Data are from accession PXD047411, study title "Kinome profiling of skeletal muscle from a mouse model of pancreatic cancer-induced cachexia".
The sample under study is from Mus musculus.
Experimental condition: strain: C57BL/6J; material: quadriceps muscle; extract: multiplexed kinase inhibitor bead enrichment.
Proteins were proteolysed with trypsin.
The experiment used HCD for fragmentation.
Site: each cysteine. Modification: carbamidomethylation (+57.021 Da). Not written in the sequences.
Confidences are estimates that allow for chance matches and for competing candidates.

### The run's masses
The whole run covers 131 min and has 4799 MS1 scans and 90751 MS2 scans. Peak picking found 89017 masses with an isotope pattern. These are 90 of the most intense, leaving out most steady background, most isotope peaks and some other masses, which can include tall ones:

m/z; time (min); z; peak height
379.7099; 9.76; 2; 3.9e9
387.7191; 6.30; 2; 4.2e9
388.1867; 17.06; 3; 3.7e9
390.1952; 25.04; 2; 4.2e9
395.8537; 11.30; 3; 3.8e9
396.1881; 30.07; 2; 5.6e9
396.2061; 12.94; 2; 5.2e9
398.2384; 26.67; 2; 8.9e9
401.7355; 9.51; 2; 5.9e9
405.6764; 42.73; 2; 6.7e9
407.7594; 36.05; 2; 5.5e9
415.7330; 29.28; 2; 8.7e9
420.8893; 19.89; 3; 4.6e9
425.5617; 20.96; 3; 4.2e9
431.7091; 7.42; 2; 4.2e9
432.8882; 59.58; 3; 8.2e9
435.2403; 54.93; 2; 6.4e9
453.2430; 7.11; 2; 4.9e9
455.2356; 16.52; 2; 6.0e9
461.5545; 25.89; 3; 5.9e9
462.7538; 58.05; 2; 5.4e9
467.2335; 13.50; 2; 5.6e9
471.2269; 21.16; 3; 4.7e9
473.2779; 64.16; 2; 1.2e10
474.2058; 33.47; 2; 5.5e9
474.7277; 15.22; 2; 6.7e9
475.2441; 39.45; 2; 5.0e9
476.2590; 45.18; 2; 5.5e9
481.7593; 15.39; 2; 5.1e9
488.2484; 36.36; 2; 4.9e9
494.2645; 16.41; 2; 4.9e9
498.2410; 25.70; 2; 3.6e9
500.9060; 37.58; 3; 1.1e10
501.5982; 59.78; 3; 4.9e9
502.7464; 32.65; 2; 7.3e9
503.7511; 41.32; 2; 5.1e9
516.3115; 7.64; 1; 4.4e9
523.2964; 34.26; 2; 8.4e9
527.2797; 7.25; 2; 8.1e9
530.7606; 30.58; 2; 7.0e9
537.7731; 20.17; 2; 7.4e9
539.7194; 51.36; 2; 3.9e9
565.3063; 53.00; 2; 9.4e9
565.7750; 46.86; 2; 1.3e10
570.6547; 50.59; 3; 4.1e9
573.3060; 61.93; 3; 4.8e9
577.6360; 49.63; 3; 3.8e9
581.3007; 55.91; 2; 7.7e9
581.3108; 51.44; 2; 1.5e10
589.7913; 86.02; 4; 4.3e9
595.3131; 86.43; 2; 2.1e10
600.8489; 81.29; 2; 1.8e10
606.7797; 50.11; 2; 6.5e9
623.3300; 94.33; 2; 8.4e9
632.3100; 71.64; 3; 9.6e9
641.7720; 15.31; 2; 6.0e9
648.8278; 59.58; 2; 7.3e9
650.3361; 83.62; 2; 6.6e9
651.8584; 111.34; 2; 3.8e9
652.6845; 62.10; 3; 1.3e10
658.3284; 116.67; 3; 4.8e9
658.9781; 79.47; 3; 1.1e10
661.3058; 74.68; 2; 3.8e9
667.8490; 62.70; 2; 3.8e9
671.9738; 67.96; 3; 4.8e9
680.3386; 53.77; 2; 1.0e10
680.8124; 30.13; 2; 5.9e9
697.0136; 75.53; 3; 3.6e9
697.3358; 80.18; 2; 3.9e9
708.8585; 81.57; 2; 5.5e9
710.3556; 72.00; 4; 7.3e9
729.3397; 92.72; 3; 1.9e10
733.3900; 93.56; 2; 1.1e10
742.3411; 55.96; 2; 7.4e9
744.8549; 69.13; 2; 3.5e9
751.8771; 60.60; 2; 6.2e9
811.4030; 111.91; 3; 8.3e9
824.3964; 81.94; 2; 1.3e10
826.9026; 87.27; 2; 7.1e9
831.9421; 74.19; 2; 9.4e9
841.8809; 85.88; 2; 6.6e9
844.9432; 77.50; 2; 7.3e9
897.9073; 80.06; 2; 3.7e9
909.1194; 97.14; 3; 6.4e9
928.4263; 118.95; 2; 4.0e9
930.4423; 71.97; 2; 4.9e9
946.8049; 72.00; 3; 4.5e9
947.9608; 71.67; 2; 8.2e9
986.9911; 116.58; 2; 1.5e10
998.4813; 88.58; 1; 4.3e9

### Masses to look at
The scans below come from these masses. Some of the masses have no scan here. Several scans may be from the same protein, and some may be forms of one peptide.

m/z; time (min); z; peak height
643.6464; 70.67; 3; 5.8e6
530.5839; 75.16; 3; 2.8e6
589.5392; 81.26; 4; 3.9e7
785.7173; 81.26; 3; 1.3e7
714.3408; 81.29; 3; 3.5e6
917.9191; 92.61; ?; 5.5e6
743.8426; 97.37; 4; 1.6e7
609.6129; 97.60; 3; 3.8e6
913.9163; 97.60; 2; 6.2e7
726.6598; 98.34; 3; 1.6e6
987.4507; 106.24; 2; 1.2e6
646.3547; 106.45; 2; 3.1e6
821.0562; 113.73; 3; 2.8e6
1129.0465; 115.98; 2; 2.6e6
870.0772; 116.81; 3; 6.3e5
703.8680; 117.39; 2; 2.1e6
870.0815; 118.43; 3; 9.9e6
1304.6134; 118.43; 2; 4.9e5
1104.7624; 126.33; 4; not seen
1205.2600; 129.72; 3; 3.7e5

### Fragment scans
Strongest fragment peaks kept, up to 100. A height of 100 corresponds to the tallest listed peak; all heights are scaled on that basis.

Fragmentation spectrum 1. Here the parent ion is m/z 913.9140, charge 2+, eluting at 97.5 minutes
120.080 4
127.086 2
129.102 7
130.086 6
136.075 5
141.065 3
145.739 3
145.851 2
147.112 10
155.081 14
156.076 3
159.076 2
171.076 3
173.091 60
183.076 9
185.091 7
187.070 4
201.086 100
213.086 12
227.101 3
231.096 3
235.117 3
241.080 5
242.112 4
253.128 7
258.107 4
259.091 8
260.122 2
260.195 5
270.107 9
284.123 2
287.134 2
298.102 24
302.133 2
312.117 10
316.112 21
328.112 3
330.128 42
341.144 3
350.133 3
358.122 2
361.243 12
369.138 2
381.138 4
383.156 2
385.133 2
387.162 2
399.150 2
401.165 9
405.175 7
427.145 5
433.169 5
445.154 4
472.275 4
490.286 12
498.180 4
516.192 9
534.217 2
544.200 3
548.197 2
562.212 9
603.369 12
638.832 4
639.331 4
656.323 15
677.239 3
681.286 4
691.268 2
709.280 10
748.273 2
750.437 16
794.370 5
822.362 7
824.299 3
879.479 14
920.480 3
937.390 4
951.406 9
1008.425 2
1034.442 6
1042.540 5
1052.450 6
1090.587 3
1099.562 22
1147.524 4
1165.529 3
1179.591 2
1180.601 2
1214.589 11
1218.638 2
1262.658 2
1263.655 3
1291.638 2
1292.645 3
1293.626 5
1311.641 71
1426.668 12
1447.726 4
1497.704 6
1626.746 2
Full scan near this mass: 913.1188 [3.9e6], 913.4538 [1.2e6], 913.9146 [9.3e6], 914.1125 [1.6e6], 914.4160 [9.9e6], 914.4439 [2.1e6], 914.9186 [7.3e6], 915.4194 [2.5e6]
Sequences that fit:
- AEEADPDGYEFLETLK | 99%
Fragment matches:
147.112,y1
260.195,y2
361.243,y3
490.286,y4
603.369,y5
750.437,y6
879.479,y7
1042.540,y8
1099.562,y9
1214.589,y10
1311.641,y11
656.323,y11 2+
1426.668,y12
1497.704,y13
1626.746,y14
201.086,b2
330.128,b3
401.165,b4
516.192,b5
129.102,y1-H2O
130.086,y1-NH3
472.275,y4-H2O
1293.626,y11-H2O
183.076,b2-H2O
312.117,b3-H2O
383.156,b4-H2O
498.180,b5-H2O
173.091,a2
302.133,a3
159.076,int(AD-CO)
185.091,int(DP-CO)
187.070,int(AD)
213.086,int(DP)
231.096,int(ET)
241.080,int(EE-H2O)
259.091,int(EE)
270.107,int(PDG)
284.123,int(ADP)
298.102,int(EAD-H2O)
316.112,int(EAD)
328.112,int(DPD)
350.133,int(GYE)
385.133,int(DPDG)
399.150,int(ADPD)
433.169,int(PDGY)
445.154,int(EEAD)
562.212,int(PDGYE)
709.280,int(PDGYEF)
120.080,immonium F
136.075,immonium Y

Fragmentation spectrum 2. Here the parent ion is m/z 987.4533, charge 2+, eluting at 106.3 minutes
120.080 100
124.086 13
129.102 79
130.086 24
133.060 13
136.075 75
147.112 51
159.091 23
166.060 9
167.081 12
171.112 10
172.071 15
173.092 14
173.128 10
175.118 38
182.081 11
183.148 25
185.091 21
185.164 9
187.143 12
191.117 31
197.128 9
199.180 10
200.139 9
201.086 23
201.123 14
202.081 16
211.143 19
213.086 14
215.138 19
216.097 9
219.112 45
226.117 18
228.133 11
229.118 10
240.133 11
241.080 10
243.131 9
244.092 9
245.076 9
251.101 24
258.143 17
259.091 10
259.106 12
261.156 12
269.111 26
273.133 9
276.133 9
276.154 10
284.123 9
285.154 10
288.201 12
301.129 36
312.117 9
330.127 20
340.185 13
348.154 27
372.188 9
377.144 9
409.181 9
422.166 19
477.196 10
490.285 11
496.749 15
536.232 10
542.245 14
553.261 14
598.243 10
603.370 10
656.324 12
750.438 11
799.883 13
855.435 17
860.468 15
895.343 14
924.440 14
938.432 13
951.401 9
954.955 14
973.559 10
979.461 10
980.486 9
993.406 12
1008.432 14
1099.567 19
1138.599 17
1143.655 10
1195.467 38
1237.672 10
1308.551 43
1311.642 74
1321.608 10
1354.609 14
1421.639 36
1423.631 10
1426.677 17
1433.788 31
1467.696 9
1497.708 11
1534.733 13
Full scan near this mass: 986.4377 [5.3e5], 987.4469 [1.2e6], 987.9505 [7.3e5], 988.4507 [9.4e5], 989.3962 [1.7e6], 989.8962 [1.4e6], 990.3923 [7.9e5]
Against scan 1, the neutral mass is about 147.08 Da heavier. The peaks in common include scan 1's y4, y5, y6, y9, y11, y11 2+, y12 and y13. Moved by the same mass: scan 1's b3 to 477.196 (b4 here).
Sequences that fit:
- FAEEADPDGYEFLETLK | 99%
Fragment matches:
147.112,y1
490.285,y4
603.370,y5
750.438,y6
1099.567,y9
1311.642,y11
656.324,y11 2+
1426.677,y12
1497.708,y13
219.112,b2
348.154,b3
477.196,b4
129.102,y1-H2O
130.086,y1-NH3
191.117,a2
284.123,int(ADP)
312.117,int(AEE-H2O)
330.127,int(AEE)
553.261,int(YEFL)
120.080,immonium F
136.075,immonium Y

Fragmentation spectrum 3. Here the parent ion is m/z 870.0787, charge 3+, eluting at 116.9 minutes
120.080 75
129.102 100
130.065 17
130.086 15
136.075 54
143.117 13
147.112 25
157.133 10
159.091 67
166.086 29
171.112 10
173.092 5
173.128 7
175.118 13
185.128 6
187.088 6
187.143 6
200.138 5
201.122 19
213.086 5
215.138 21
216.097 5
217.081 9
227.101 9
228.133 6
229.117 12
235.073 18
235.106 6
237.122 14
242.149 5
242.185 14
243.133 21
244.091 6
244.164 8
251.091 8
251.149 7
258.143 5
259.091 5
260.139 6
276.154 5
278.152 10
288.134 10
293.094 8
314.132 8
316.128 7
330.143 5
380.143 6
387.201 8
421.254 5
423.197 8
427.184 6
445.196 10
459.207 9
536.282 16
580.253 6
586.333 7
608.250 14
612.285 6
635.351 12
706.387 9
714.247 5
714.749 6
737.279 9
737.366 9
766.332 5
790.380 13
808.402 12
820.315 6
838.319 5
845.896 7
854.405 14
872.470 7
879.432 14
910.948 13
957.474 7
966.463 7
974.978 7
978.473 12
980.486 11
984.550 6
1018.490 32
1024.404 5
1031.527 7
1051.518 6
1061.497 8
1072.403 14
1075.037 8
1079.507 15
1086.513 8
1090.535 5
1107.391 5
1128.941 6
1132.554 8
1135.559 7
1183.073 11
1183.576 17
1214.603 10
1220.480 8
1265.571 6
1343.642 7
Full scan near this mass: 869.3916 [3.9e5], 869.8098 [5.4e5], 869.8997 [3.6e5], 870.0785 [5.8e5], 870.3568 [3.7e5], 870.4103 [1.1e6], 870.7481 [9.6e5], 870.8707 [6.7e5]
Sequences that fit:
- LKPESMYETWEDDLDGIHIVAF | 90%
Fragment matches:
166.086,y1
237.122,y2
586.333,y5
984.550,y9
1214.603,y11
1343.642,y12
242.185,b2
1079.507,b9
1265.571,b10
1061.497,b9-H2O
314.132,int(PES)
421.254,int(GIHI)
423.197,int(DGIH)
737.279,int(PESMYE)
120.080,immonium F
136.075,immonium Y
159.091,immonium W

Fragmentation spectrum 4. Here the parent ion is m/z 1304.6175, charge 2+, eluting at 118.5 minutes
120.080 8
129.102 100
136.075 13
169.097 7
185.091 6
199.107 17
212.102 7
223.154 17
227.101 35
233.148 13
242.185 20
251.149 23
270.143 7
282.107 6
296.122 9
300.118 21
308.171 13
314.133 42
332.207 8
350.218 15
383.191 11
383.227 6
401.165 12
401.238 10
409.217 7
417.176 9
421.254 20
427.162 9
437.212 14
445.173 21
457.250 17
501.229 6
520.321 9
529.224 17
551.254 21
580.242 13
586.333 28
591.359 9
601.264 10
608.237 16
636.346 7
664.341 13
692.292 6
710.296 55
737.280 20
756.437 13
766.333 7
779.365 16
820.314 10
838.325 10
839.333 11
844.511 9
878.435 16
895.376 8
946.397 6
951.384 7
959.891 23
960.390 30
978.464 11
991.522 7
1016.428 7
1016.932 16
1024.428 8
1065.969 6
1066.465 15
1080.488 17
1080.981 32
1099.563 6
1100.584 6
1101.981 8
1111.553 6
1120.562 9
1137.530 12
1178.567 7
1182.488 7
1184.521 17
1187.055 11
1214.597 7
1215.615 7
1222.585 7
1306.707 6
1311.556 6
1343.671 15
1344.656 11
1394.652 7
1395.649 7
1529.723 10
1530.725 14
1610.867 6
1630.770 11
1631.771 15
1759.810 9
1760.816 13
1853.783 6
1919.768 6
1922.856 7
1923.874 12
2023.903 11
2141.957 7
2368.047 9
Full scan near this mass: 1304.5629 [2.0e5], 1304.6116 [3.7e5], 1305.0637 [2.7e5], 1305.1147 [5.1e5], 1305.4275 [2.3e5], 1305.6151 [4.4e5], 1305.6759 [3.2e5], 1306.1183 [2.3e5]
Same neutral mass as scan 3, in a different charge state, but 2 min later. Shared peaks include that scan's b2, y5, y11 and y12.
Sequences that fit:
- LKPESMYETWEDDLDGIHIVAF | 90%
Fragment matches:
586.333,y5
756.437,y7
1099.563,y10
1214.597,y11
1343.671,y12
1529.723,y13
1630.770,y14
1759.810,y15
1922.856,y16
242.185,b2
978.464,b8
1394.652,b11
1080.488,b18 2+
946.397,b16-H2O 2+
2141.957,b18-H2O
120.080,immonium F
136.075,immonium Y
1080.981,b18 2+ iso1
1395.649,b11 iso1
1530.725,y13 iso1
1631.771,y14 iso1
1760.816,y15 iso1
1923.874,y16 iso1

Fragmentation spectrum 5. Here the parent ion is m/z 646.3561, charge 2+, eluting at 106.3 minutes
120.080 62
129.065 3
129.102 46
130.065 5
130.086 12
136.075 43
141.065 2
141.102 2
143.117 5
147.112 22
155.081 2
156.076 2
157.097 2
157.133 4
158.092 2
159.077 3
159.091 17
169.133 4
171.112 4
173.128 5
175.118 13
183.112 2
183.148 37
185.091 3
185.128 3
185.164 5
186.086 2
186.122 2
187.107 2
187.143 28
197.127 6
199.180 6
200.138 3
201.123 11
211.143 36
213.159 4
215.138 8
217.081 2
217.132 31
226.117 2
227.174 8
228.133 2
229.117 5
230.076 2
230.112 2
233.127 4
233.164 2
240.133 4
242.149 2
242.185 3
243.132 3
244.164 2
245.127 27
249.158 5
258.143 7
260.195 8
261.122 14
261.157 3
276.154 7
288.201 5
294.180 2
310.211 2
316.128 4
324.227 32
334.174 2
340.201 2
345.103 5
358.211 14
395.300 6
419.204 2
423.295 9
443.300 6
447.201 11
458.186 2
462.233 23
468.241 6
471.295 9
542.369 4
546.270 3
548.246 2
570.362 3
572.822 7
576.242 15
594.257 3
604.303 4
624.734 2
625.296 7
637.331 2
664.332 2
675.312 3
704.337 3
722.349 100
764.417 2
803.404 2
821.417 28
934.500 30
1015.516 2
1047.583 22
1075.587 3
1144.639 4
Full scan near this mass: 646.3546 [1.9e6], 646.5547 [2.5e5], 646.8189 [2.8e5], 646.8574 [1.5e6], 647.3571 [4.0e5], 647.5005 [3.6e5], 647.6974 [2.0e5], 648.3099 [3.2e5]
Sequences that fit:
- FPLLVPYWEK | 99%
Fragment matches:
147.112,y1
276.154,y2
462.233,y3
625.296,y4
722.349,y5
821.417,y6
934.500,y7
1047.583,y8
1144.639,y9
572.822,y9 2+
245.127,b2
358.211,b3
471.295,b4
570.362,b5
129.102,y1-H2O
130.086,y1-NH3
258.143,y2-H2O
704.337,y5-H2O
803.404,y6-H2O
340.201,b3-H2O
217.132,a2
443.300,a4
542.369,a5
169.133,int(VP-CO)
183.148,int(PL-CO)
185.164,int(LV-CO)
197.127,int(VP)
199.180,int(LL-CO)
211.143,int(PL)
213.159,int(LV)
227.174,int(LL)
233.127,int(PY-CO)
261.122,int(PY)
310.211,int(LVP)
316.128,int(WE)
324.227,int(PLL)
423.295,int(PLLV)
447.201,int(PYW)
546.270,int(VPYW)
576.242,int(PYWE)
120.080,immonium F
136.075,immonium Y
159.091,immonium W

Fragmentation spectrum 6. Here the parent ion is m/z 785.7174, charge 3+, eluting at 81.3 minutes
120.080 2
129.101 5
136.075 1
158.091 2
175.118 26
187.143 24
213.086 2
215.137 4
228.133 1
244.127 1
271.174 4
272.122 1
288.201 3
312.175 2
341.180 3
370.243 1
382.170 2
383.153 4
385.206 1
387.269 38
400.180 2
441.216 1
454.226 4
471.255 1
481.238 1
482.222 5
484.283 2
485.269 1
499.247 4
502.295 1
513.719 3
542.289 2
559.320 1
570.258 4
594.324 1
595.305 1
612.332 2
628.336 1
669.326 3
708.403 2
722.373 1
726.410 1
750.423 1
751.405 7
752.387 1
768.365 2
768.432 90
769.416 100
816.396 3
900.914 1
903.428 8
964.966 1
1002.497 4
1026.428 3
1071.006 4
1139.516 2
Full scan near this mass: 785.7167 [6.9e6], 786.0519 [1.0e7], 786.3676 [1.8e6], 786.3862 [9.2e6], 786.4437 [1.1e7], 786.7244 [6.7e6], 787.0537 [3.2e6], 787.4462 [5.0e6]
Sequences that fit:
- TIPDKPNSEEEIVSFVEEHR | 99%
Fragment matches:
175.118,y1
312.175,y2
441.216,y3
570.258,y4
669.326,y5
816.396,y6
903.428,y7
1002.497,y8
900.914,y15 2+
964.966,y16 2+
1071.006,y18 2+
215.137,b2
158.091,y1-NH3
187.143,a2
341.180,int(PDK)
120.080,immonium F

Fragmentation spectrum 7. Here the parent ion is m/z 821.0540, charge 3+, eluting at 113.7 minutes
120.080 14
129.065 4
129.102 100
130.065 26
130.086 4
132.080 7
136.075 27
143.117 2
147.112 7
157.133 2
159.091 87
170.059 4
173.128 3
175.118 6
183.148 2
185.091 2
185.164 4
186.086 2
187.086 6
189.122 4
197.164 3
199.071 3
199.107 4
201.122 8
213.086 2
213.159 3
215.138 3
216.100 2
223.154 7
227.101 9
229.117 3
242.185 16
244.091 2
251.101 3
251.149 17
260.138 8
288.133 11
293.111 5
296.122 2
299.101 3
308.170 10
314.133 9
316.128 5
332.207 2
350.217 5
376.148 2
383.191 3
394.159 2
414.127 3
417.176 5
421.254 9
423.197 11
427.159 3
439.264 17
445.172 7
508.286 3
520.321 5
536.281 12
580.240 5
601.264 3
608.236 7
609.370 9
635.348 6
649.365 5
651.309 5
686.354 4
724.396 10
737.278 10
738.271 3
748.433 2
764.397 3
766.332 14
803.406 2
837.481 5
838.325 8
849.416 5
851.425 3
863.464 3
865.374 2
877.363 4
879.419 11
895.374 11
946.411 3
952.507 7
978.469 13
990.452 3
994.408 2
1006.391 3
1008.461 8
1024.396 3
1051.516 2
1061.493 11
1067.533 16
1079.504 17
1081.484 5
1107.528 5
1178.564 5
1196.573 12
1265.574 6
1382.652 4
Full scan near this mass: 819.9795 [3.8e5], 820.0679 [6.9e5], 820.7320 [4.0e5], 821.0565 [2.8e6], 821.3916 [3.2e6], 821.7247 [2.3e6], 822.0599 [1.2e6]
Compared with scan 3, the neutral mass is about 147.07 Da lighter. Recurring here: that scan's b2, b9 and b10. Shifted by that mass: scan 3's y5 to 439.264 (y4 here), y9 to 837.481 (y8 here), y11 to 1067.533 (y10 here), y12 to 1196.573 (y11 here).
Sequences that fit:
- LKPESMYETWEDDLDGIHIVA | 99%
Fragment matches:
189.122,y2
439.264,y4
609.370,y6
724.396,y7
837.481,y8
952.507,y9
1067.533,y10
1196.573,y11
1382.652,y12
242.185,b2
686.354,b6
849.416,b7
1079.504,b9
1265.574,b10
421.254,y4-H2O
1178.564,y11-H2O
1061.493,b9-H2O
946.411,b16-H2O 2+
1051.516,a9
296.122,int(PES-H2O)
308.170,int(GIH)
314.133,int(PES)
350.217,int(HIV)
376.148,int(YET-H2O)
394.159,int(YET)
417.176,int(ETW)
423.197,int(DGIH)
445.172,int(PESM)
580.240,int(YETW)
608.236,int(PESMY)
737.278,int(PESMYE)
136.075,immonium Y
159.091,immonium W

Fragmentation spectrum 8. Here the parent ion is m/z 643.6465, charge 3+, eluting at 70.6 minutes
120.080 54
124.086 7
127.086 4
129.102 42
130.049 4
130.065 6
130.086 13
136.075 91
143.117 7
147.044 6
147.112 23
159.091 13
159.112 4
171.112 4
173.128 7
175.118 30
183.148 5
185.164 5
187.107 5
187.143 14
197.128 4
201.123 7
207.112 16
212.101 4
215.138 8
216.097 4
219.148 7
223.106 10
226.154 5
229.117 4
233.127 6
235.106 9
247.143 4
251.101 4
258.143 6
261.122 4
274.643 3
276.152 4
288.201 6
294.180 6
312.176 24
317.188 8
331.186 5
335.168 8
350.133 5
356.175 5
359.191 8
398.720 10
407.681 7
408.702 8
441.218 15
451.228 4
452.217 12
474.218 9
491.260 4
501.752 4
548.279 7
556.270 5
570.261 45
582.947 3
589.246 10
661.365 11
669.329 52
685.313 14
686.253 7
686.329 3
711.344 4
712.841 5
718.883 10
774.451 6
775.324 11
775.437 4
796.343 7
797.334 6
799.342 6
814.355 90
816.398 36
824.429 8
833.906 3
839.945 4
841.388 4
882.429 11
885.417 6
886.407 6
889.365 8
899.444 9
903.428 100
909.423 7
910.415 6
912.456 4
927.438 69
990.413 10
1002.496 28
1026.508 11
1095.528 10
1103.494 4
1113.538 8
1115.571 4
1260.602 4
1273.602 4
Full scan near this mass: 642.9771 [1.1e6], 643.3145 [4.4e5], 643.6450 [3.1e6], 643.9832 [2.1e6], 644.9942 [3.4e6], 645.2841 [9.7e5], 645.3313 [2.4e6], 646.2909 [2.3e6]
Against scan 6, the neutral mass is about 426.21 Da lighter. The peaks in common include that scan's y1, y2, y3, y4, y5, y6, y7 and y8.
Sequences that fit:
- KPNSEEEIVSFVEEHR | 99%
Fragment matches:
175.118,y1
312.176,y2
441.218,y3
570.261,y4
669.329,y5
335.168,y5 2+
816.398,y6
408.702,y6 2+
903.428,y7
452.217,y7 2+
1002.496,y8
501.752,y8 2+
1115.571,y9
226.154,b2
556.270,b5
685.313,b6
814.355,b7
407.681,b7 2+
927.438,b8
1026.508,b9
1113.538,b10
1260.602,b11
885.417,y7-H2O
886.407,y7-NH3
796.343,b7-H2O
797.334,b7-NH3
909.423,b8-H2O
910.415,b8-NH3
1095.528,b10-H2O
899.444,a8
159.112,int(VS-CO)
187.107,int(VS)
201.123,int(VE-CO)
207.112,int(SF-CO)
212.101,int(PN)
219.148,int(FV-CO)
229.117,int(VE)
235.106,int(SF)
247.143,int(FV)
120.080,immonium F

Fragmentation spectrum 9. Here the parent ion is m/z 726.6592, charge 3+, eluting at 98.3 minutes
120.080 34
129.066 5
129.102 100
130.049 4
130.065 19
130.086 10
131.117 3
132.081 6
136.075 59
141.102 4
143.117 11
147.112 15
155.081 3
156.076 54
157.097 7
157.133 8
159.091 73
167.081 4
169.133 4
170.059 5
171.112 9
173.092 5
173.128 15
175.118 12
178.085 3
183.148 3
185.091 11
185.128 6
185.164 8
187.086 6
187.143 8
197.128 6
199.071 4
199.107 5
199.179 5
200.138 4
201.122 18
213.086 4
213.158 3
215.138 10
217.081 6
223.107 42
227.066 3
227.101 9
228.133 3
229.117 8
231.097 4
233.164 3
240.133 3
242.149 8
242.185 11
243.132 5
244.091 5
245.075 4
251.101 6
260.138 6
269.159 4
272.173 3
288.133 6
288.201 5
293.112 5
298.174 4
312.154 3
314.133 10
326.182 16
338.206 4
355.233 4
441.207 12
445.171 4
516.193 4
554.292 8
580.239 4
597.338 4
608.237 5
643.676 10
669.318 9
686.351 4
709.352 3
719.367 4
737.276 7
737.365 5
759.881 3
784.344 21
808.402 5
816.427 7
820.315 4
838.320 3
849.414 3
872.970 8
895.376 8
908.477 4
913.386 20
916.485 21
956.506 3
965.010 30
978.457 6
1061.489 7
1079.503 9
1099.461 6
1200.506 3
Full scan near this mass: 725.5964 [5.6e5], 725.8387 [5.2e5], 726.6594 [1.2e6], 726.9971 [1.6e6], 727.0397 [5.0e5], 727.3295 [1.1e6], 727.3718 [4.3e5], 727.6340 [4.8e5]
Against scan 7, this peptide measures about 283.18 Da lighter. The peaks in common include scan 7's b2, b6, b7 and b9. Shifted by that mass: scan 7's y4 to 156.076 (y1 here), y6 to 326.182 (y3 here), y7 to 441.207 (y4 here), y8 to 554.292 (y5 here), y9 to 669.318 (y6 here).
Sequences that fit:
- LKPESMYETWEDDLDGIH | 99%
Fragment matches:
156.076,y1
269.159,y2
326.182,y3
441.207,y4
554.292,y5
669.318,y6
784.344,y7
913.386,y8
1099.461,y9
1200.506,y10
242.185,b2
686.351,b6
849.414,b7
978.457,b8
1079.503,b9
895.376,y8-H2O
1061.489,b9-H2O
314.133,int(PES)
445.171,int(PESM)
580.239,int(YETW)
608.237,int(PESMY)
737.276,int(PESMYE)
136.075,immonium Y
159.091,immonium W

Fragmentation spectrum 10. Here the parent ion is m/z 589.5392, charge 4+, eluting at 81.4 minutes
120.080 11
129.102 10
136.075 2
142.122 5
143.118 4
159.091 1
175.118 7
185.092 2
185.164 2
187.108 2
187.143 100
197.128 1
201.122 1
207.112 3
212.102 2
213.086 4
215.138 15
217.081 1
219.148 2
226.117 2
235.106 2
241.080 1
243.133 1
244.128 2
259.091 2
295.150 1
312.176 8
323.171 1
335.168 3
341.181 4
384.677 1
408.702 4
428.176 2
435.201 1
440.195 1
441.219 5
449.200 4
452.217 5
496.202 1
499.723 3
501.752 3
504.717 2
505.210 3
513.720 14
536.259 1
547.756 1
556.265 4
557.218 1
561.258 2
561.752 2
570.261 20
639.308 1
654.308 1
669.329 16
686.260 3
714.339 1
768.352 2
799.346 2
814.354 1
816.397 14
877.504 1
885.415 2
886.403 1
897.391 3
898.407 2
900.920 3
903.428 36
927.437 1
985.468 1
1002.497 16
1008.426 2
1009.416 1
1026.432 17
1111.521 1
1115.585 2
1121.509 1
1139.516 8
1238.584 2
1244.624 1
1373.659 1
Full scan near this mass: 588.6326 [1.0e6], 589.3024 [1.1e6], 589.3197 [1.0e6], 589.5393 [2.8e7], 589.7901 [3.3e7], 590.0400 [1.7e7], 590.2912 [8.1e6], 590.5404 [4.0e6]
Same neutral mass as scan 6, in a different charge state and at about the same time. The peaks in common include scan 6's y2, y3, y4, y5, y6, y7, y8 and y15 2+.
Sequences that fit:
- TIPDKPNSEEEIVSFVEEHR | 99%
Fragment matches:
175.118,y1
312.176,y2
441.219,y3
570.261,y4
669.329,y5
335.168,y5 2+
816.397,y6
408.702,y6 2+
903.428,y7
452.217,y7 2+
1002.497,y8
501.752,y8 2+
1115.585,y9
1244.624,y10
1373.659,y11
900.920,y15 2+
714.339,y18 3+
215.138,b2
1111.521,b10
556.265,b10 2+
295.150,y2-NH3
885.415,y7-H2O
886.403,y7-NH3
985.468,y8-NH3
197.128,b2-H2O
547.756,b10-NH3 2+
187.143,a2
185.092,int(PD-CO)
187.108,int(VS)
207.112,int(SF-CO)
212.102,int(PN)
213.086,int(PD)
217.081,int(SE)
235.106,int(SF)
241.080,int(EE-H2O)
243.133,int(EI)
244.128,int(DK)
259.091,int(EE)
341.181,int(PDK)
428.176,int(PNSE)
557.218,int(PNSEE)
639.308,int(PDKPNS)
686.260,int(PNSEEE)
120.080,immonium F

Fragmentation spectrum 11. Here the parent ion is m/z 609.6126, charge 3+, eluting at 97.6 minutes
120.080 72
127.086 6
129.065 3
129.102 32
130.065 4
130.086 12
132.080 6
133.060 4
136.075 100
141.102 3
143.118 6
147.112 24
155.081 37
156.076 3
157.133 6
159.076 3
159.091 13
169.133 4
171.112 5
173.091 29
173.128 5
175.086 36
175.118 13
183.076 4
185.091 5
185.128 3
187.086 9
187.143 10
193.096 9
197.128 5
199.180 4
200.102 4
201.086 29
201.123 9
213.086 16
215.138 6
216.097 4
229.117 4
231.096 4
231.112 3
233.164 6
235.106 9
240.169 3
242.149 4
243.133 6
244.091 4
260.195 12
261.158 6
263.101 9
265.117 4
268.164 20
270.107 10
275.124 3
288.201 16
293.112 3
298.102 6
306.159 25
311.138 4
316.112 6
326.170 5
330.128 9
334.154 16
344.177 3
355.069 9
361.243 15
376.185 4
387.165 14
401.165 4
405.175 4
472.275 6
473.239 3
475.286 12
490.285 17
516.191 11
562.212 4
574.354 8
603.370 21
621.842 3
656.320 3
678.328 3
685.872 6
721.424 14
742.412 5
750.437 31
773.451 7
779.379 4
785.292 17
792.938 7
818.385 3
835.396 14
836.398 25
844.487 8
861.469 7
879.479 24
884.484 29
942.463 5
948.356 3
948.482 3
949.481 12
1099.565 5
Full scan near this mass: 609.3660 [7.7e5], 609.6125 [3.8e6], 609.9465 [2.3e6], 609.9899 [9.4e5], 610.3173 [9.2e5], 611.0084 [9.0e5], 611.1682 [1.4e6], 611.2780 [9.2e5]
Same neutral mass as scan 1, at another charge and at about the same time. The peaks in common include that scan's y2, y3, y4, y5, y6, y7, y9 and y11 2+.
Sequences that fit:
- AEEADPDGYEFLETLK | 99%
Fragment matches:
147.112,y1
260.195,y2
361.243,y3
490.285,y4
603.370,y5
750.437,y6
879.479,y7
1099.565,y9
656.320,y11 2+
201.086,b2
330.128,b3
401.165,b4
516.191,b5
785.292,b8
948.356,b9
129.102,y1-H2O
130.086,y1-NH3
472.275,y4-H2O
861.469,y7-H2O
183.076,b2-H2O
173.091,a2
185.091,int(DP-CO)
187.143,int(TL-CO)
197.128,int(TL-H2O)
213.086,int(DP)
215.138,int(TL)
231.096,int(ET)
233.164,int(FL-CO)
243.133,int(LE)
261.158,int(FL)
265.117,int(YE-CO)
270.107,int(PDG)
293.112,int(YE)
298.102,int(EAD-H2O)
316.112,int(EAD)
562.212,int(PDGYE)
120.080,immonium F
136.075,immonium Y

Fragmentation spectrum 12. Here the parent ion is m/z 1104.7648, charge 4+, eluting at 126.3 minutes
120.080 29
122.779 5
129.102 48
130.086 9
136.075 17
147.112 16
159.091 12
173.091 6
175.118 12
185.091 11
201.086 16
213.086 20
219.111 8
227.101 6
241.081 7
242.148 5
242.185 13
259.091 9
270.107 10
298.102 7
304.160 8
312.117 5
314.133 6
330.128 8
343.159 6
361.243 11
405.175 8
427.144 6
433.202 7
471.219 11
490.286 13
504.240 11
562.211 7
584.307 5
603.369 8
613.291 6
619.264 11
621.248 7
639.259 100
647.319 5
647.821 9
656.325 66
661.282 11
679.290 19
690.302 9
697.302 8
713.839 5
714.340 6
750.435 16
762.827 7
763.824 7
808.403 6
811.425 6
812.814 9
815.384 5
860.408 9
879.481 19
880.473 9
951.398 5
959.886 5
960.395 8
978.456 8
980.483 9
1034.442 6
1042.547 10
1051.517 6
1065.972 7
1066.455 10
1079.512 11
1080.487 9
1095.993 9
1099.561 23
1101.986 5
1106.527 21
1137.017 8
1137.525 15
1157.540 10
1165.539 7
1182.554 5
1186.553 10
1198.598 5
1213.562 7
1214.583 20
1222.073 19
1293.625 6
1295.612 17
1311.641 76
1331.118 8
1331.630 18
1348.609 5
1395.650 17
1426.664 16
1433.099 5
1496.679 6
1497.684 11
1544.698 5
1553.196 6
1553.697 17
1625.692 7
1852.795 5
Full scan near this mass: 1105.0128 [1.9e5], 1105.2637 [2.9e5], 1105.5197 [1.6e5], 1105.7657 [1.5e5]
Relative to scan 4, this peptide measures about 1807.81 Da heavier. Recurring here: scan 4's b2, b8 and b18 2+.
Sequences that fit:
- LKPESMYETWEDDLDGIHIVAFAEEADPDGYEFLETLK | 99%
Fragment matches:
147.112,y1
361.243,y3
490.286,y4
603.369,y5
750.435,y6
879.481,y7
1042.547,y8
1099.561,y9
1214.583,y10
1311.641,y11
656.325,y11 2+
1426.664,y12
713.839,y12 2+
242.185,b2
978.456,b8
1079.512,b9
1852.795,b15
1080.487,b18 2+
1137.017,b19 2+
1186.553,b20 2+
1222.073,b21 2+
1295.612,b22 2+
1331.118,b23 2+
1395.650,b24 2+
1553.196,b27 2+
129.102,y1-H2O
130.086,y1-NH3
1293.625,y11-H2O
647.319,y11-H2O 2+
1331.630,y24-NH3 2+
1213.562,b21-NH3 2+
1544.698,b27-NH3 2+
173.091,int(AE-CO)
185.091,int(DP-CO)
201.086,int(AE)
213.086,int(DP)
219.111,int(AF)
227.101,int(PE)
241.081,int(EE-H2O)
259.091,int(EE)
270.107,int(PDG)
312.117,int(AEE-H2O)
314.133,int(PES)
330.128,int(AEE)
562.211,int(PDGYE)
120.080,immonium F
136.075,immonium Y
159.091,immonium W
714.340,y12 2+ iso1
1137.525,b19 2+ iso1
1553.697,b27 2+ iso1

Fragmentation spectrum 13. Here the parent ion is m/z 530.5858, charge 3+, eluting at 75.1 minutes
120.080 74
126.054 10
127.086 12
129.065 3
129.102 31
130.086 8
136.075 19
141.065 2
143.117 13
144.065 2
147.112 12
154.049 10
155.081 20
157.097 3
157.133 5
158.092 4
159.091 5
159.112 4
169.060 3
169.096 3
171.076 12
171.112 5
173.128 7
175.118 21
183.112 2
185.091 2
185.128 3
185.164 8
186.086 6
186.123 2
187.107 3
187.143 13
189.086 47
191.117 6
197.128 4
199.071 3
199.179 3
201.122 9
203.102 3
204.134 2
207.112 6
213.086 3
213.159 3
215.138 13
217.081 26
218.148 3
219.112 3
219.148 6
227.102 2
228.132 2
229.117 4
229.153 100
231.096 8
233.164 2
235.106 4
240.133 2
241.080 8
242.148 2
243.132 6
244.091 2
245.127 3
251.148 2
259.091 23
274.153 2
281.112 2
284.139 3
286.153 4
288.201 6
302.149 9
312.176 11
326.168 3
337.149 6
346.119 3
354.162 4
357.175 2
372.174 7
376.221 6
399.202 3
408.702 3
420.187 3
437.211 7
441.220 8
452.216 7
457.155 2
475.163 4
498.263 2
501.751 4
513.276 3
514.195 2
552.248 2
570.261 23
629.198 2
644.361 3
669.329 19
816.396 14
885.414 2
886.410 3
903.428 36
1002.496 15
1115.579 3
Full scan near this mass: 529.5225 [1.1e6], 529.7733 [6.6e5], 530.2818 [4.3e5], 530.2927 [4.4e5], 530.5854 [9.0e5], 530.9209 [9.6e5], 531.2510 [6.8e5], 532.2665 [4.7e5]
Relative to scan 8, this peptide measures about 339.18 Da lighter. The peaks in common include scan 8's y5, y6, y6 2+, y7, y7 2+, y8, y8 2+ and y9. Moved by the same mass: scan 8's b5 to 217.081 (b2 here), b7 to 475.163 (b4 here).
Sequences that fit:
- SEEEIVSFVEEHR | 99%
Fragment matches:
175.118,y1
312.176,y2
441.220,y3
570.261,y4
669.329,y5
816.396,y6
408.702,y6 2+
903.428,y7
452.216,y7 2+
1002.496,y8
501.751,y8 2+
1115.579,y9
217.081,b2
346.119,b3
475.163,b4
158.092,y1-NH3
552.248,y4-H2O
885.414,y7-H2O
199.071,b2-H2O
457.155,b4-H2O
189.086,a2
354.162,int(EEI-H2O)
372.174,int(EEI)
120.080,immonium F
886.410,y7-H2O iso1

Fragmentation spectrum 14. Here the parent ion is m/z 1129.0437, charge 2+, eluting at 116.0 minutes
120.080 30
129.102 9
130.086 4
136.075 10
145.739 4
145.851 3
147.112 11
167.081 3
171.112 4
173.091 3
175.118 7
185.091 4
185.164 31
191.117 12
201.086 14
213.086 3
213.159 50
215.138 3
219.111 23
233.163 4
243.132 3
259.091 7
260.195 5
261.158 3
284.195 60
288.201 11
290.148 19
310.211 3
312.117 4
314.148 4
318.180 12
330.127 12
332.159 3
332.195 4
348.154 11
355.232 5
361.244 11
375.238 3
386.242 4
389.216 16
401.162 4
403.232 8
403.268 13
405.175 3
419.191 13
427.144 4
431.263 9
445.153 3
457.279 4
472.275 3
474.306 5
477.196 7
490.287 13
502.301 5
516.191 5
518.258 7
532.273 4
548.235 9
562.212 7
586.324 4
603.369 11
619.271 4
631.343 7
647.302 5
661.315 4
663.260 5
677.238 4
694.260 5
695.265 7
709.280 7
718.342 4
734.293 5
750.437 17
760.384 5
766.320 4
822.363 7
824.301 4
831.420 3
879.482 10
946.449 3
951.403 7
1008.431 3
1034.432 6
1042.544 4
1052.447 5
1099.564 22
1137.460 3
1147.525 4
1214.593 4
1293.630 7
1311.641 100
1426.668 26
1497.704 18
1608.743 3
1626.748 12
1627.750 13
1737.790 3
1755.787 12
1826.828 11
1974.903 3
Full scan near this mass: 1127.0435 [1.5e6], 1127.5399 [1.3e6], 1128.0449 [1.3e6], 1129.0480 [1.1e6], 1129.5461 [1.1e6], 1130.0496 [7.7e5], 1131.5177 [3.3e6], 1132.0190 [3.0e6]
Compared with scan 2, this peptide measures about 283.18 Da heavier. Shared peaks include scan 2's y1, y4, y5, y6, y9, y11, y12 and y13. Moved by the same mass: that scan's b2 to 502.301 (b5 here), b3 to 631.343 (b6 here), b4 to 760.384 (b7 here).
Sequences that fit:
- IVAFAEEADPDGYEFLETLK | 99%
Fragment matches:
147.112,y1
260.195,y2
361.244,y3
490.287,y4
603.369,y5
750.437,y6
879.482,y7
1042.544,y8
1099.564,y9
1214.593,y10
1311.641,y11
1426.668,y12
1497.704,y13
1626.748,y14
1755.787,y15
1826.828,y16
213.159,b2
284.195,b3
431.263,b4
502.301,b5
631.343,b6
760.384,b7
831.420,b8
946.449,b9
129.102,y1-H2O
130.086,y1-NH3
472.275,y4-H2O
1293.630,y11-H2O
1608.743,y14-H2O
1737.790,y15-H2O
185.164,a2
403.268,a4
474.306,a5
171.112,int(VA)
173.091,int(AE-CO)
185.091,int(DP-CO)
191.117,int(AF-CO)
201.086,int(AE)
213.086,int(DP)
215.138,int(TL)
219.111,int(AF)
233.163,int(FL-CO)
243.132,int(LE)
259.091,int(EE)
261.158,int(FL)
290.148,int(AFA)
312.117,int(AEE-H2O)
318.180,int(VAF)
330.127,int(AEE)
348.154,int(FAE)
389.216,int(VAFA)
401.162,int(AEEA)
419.191,int(AFAE)
445.153,int(EEAD)
477.196,int(FAEE)
562.212,int(PDGYE)
709.280,int(PDGYEF)
120.080,immonium F
136.075,immonium Y
1627.750,y14 iso1

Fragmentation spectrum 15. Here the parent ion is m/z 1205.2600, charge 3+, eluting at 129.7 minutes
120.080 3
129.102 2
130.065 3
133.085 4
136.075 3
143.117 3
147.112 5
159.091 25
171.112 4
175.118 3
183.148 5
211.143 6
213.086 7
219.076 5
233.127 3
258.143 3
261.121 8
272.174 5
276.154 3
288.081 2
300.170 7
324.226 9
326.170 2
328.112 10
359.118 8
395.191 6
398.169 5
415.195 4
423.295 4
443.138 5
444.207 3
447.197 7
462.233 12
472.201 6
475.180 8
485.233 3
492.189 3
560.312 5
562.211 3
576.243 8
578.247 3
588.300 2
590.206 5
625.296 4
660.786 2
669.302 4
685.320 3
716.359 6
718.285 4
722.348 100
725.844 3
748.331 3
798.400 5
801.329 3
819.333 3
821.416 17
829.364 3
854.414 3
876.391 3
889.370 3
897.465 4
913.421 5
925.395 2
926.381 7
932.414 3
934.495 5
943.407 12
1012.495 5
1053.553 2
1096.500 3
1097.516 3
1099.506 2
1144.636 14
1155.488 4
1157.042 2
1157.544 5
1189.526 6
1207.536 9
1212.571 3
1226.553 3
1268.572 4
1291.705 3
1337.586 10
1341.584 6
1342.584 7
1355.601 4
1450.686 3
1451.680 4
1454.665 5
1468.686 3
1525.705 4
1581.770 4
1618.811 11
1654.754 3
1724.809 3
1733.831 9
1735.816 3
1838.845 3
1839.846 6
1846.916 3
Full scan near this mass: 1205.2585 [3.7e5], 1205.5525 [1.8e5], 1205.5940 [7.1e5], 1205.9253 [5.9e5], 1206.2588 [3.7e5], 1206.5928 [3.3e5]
Against scan 5, the neutral mass is about 2322.06 Da heavier. Recurring here: scan 5's y1, y2, y3, y4, y5, y6, y7 and y9.
Sequences that fit:
- AVAQDNTENPDLSIIWIDPDDFPLLVPYWEK | 99%
Fragment matches:
147.112,y1
276.154,y2
462.233,y3
625.296,y4
722.348,y5
821.416,y6
934.495,y7
1144.636,y9
1291.705,y10
1618.811,y13
1733.831,y14
1846.916,y15
171.112,b2
485.233,b5
829.364,b8
943.407,b9
1155.488,b11
1268.572,b12
1355.601,b13
1468.686,b14
1581.770,b15
129.102,y1-H2O
258.143,y2-H2O
925.395,b9-H2O
926.381,b9-NH3
1337.586,b13-H2O
1450.686,b14-H2O
143.117,a2
183.148,int(PL-CO)
211.143,int(PL)
213.086,int(PD)
233.127,int(PY-CO)
261.121,int(PY)
272.174,int(IW-CO)
300.170,int(IW)
324.226,int(PLL)
326.170,int(PDL)
328.112,int(DPD)
415.195,int(WID)
423.295,int(PLLV)
443.138,int(DPDD)
475.180,int(PDDF)
576.243,int(PYWE)
685.320,int(PDDFPL)
120.080,immonium F
136.075,immonium Y
159.091,immonium W
1451.680,b14-H2O iso1

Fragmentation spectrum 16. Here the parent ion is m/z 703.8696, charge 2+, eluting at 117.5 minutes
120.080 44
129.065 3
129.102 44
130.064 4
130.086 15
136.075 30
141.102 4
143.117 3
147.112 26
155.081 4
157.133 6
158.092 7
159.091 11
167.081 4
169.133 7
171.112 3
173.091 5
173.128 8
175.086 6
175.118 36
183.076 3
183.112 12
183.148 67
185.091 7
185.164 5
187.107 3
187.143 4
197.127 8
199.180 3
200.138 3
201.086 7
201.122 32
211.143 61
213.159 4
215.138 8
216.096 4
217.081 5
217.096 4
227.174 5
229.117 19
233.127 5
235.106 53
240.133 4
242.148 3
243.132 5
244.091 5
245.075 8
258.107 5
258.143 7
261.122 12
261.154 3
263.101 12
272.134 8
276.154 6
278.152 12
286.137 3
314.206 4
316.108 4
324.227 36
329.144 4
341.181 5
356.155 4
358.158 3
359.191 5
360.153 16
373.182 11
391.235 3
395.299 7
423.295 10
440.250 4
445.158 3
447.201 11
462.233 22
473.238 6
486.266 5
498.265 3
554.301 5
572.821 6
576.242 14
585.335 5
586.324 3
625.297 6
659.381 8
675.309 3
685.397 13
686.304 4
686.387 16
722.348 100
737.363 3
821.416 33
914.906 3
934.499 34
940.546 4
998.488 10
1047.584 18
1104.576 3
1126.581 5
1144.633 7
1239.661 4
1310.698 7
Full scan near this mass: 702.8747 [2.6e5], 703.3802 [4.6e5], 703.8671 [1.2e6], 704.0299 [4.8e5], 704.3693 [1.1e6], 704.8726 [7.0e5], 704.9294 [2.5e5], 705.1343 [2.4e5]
Relative to scan 5, this peptide measures about 115.03 Da heavier. The peaks in common include scan 5's y3, y4, y5, y6, y7, y8, y9 and y9 2+. Moved by the same mass: scan 5's b2 to 360.153 (b3 here), b3 to 473.238 (b4 here), b4 to 586.324 (b5 here).
Sequences that fit:
- DFPLLVPYWEK | 99%
Fragment matches:
147.112,y1
276.154,y2
462.233,y3
625.297,y4
722.348,y5
821.416,y6
934.499,y7
1047.584,y8
1144.633,y9
572.821,y9 2+
263.101,b2
360.153,b3
473.238,b4
586.324,b5
129.102,y1-H2O
130.086,y1-NH3
258.143,y2-H2O
235.106,a2
169.133,int(VP-CO)
183.148,int(PL-CO)
185.164,int(LV-CO)
197.127,int(VP)
199.180,int(LL-CO)
211.143,int(PL)
213.159,int(LV)
227.174,int(LL)
233.127,int(PY-CO)
261.122,int(PY)
324.227,int(PLL)
423.295,int(PLLV)
447.201,int(PYW)
576.242,int(PYWE)
120.080,immonium F
136.075,immonium Y
159.091,immonium W

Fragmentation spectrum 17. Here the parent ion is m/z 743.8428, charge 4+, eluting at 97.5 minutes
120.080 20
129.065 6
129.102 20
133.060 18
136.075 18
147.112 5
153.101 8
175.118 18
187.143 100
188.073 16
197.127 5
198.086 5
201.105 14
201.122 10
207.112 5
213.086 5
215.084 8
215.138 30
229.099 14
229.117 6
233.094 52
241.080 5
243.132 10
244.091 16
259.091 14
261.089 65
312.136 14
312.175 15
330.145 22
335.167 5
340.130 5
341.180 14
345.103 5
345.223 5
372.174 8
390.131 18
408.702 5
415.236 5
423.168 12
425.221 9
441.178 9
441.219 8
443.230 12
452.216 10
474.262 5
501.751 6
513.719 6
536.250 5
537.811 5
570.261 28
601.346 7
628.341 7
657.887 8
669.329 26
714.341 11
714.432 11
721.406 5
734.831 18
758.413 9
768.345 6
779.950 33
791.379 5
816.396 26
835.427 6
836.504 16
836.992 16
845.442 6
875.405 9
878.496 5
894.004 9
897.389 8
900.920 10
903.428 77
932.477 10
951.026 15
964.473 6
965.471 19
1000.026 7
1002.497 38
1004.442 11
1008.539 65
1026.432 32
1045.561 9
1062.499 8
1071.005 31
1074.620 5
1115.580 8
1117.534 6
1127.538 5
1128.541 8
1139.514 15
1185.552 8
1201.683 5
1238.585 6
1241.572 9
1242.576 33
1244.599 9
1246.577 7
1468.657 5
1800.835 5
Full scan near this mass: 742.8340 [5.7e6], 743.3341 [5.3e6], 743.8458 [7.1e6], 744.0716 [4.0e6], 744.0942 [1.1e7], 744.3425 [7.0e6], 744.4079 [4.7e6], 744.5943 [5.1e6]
Relative to scan 6, this peptide measures about 617.21 Da heavier. Recurring here: scan 6's y3, y4, y5, y6, y7, y8, y15 2+ and y18 2+.
Sequences that fit:
- MEEPMTIPDKPNSEEEIVSFVEEHR | 99%
Fragment matches:
175.118,y1
312.175,y2
441.219,y3
570.261,y4
669.329,y5
335.167,y5 2+
816.396,y6
408.702,y6 2+
903.428,y7
452.216,y7 2+
1002.497,y8
501.751,y8 2+
1115.580,y9
1800.835,y15
900.920,y15 2+
1071.005,y18 2+
714.341,y18 3+
1127.538,y19 2+
261.089,b2
390.131,b3
1062.499,y18-NH3 2+
233.094,a2
312.136,int(PMT-H2O)
330.145,int(PMT)
341.180,int(PDK)
372.174,int(EEI)
443.230,int(PMTI)
120.080,immonium F

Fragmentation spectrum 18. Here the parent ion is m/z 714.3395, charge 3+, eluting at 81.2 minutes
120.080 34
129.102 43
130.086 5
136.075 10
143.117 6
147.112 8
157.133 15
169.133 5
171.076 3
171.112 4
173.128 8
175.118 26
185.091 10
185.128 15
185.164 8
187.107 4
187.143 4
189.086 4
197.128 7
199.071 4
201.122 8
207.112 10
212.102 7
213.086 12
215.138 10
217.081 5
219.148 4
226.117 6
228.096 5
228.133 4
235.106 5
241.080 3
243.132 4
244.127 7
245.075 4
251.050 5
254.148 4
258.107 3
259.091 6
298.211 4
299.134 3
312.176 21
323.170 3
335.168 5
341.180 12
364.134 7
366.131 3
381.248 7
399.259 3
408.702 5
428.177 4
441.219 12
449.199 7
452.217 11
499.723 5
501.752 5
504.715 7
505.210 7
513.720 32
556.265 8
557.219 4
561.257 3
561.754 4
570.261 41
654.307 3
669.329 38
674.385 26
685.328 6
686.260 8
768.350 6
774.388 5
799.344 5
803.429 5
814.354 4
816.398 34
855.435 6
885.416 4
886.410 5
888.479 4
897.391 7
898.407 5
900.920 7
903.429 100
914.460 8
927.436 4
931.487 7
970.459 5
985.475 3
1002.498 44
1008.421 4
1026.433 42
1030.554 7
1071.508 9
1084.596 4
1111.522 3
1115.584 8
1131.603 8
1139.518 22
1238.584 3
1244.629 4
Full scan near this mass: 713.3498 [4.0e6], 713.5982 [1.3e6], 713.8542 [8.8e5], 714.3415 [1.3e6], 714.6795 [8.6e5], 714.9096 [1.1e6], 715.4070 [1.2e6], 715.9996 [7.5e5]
Against scan 8, this peptide measures about 212.08 Da heavier. Shared peaks include that scan's y5 2+, y6, y6 2+, y7, y7 2+, y8, y8 2+ and y9. Shifted by that mass, divided by the ion's charge: that scan's b5 to 768.350 (b7 here), b6 to 897.391 (b8 here), b7 to 1026.433 (b9 here), b7 2+ to 513.720 (b9 2+ here), b8 to 1139.518 (b10 here).
Sequences that fit:
- PDKPNSEEEIVSFVEEHR | 99%
Fragment matches:
175.118,y1
312.176,y2
441.219,y3
570.261,y4
669.329,y5
335.168,y5 2+
816.398,y6
408.702,y6 2+
903.429,y7
452.217,y7 2+
1002.498,y8
501.752,y8 2+
1115.584,y9
1244.629,y10
900.920,y15 2+
213.086,b2
341.180,b3
768.350,b7
897.391,b8
449.199,b8 2+
1026.433,b9
513.720,b9 2+
1139.518,b10
1238.584,b11
885.416,y7-H2O
886.410,y7-NH3
985.475,y8-NH3
323.170,b3-H2O
1008.421,b9-H2O
504.715,b9-H2O 2+
505.210,b9-NH3 2+
561.257,b10-H2O 2+
561.754,b10-NH3 2+
654.307,b12-H2O 2+
185.091,a2
1111.522,a10
187.107,int(VS)
189.086,int(SE-CO)
199.071,int(SE-H2O)
207.112,int(SF-CO)
212.102,int(PN)
215.138,int(EI-CO)
217.081,int(SE)
235.106,int(SF)
241.080,int(EE-H2O)
243.132,int(EI)
244.127,int(DK)
259.091,int(EE)
299.134,int(PNS)
428.177,int(PNSE)
557.219,int(PNSEE)
686.260,int(PNSEEE)
120.080,immonium F

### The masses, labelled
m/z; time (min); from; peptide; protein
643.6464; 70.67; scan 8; KPNSEEEIVSFVEEHR; Casq1
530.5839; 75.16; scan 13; SEEEIVSFVEEHR; Casq1
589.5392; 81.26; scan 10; TIPDKPNSEEEIVSFVEEHR; Casq1
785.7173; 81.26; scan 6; TIPDKPNSEEEIVSFVEEHR; Casq1
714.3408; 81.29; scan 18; PDKPNSEEEIVSFVEEHR; Casq1
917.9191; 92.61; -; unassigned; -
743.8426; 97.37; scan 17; MEEPMTIPDKPNSEEEIVSFVEEHR; Casq1
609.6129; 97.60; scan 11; AEEADPDGYEFLETLK; Casq1
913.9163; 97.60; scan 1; AEEADPDGYEFLETLK; Casq1
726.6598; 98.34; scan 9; LKPESMYETWEDDLDGIH; Casq1
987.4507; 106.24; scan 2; FAEEADPDGYEFLETLK; Casq1
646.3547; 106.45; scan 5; FPLLVPYWEK; Casq1
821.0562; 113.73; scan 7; LKPESMYETWEDDLDGIHIVA; Casq1
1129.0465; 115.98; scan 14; IVAFAEEADPDGYEFLETLK; Casq1
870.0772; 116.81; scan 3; LKPESMYETWEDDLDGIHIVAF; Casq1
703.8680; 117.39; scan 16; DFPLLVPYWEK; Casq1
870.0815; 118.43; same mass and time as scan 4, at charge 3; LKPESMYETWEDDLDGIHIVAF; Casq1
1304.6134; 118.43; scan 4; LKPESMYETWEDDLDGIHIVAF; Casq1
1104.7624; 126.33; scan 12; LKPESMYETWEDDLDGIHIVAFAEEADPDGYEFLETLK; Casq1
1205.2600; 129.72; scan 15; AVAQDNTENPDLSIIWIDPDDFPLLVPYWEK; Casq1

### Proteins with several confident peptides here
- Scans 1, 2, 3, 4, 5, 6, 7, 8, 9, 10, 11, 12, 13, 14, 15, 16, 17 and 18: 15 peptides of Calsequestrin-1 (Casq1, O09165). These scans cover residues 236-260 and 267-335 of its 405 residues.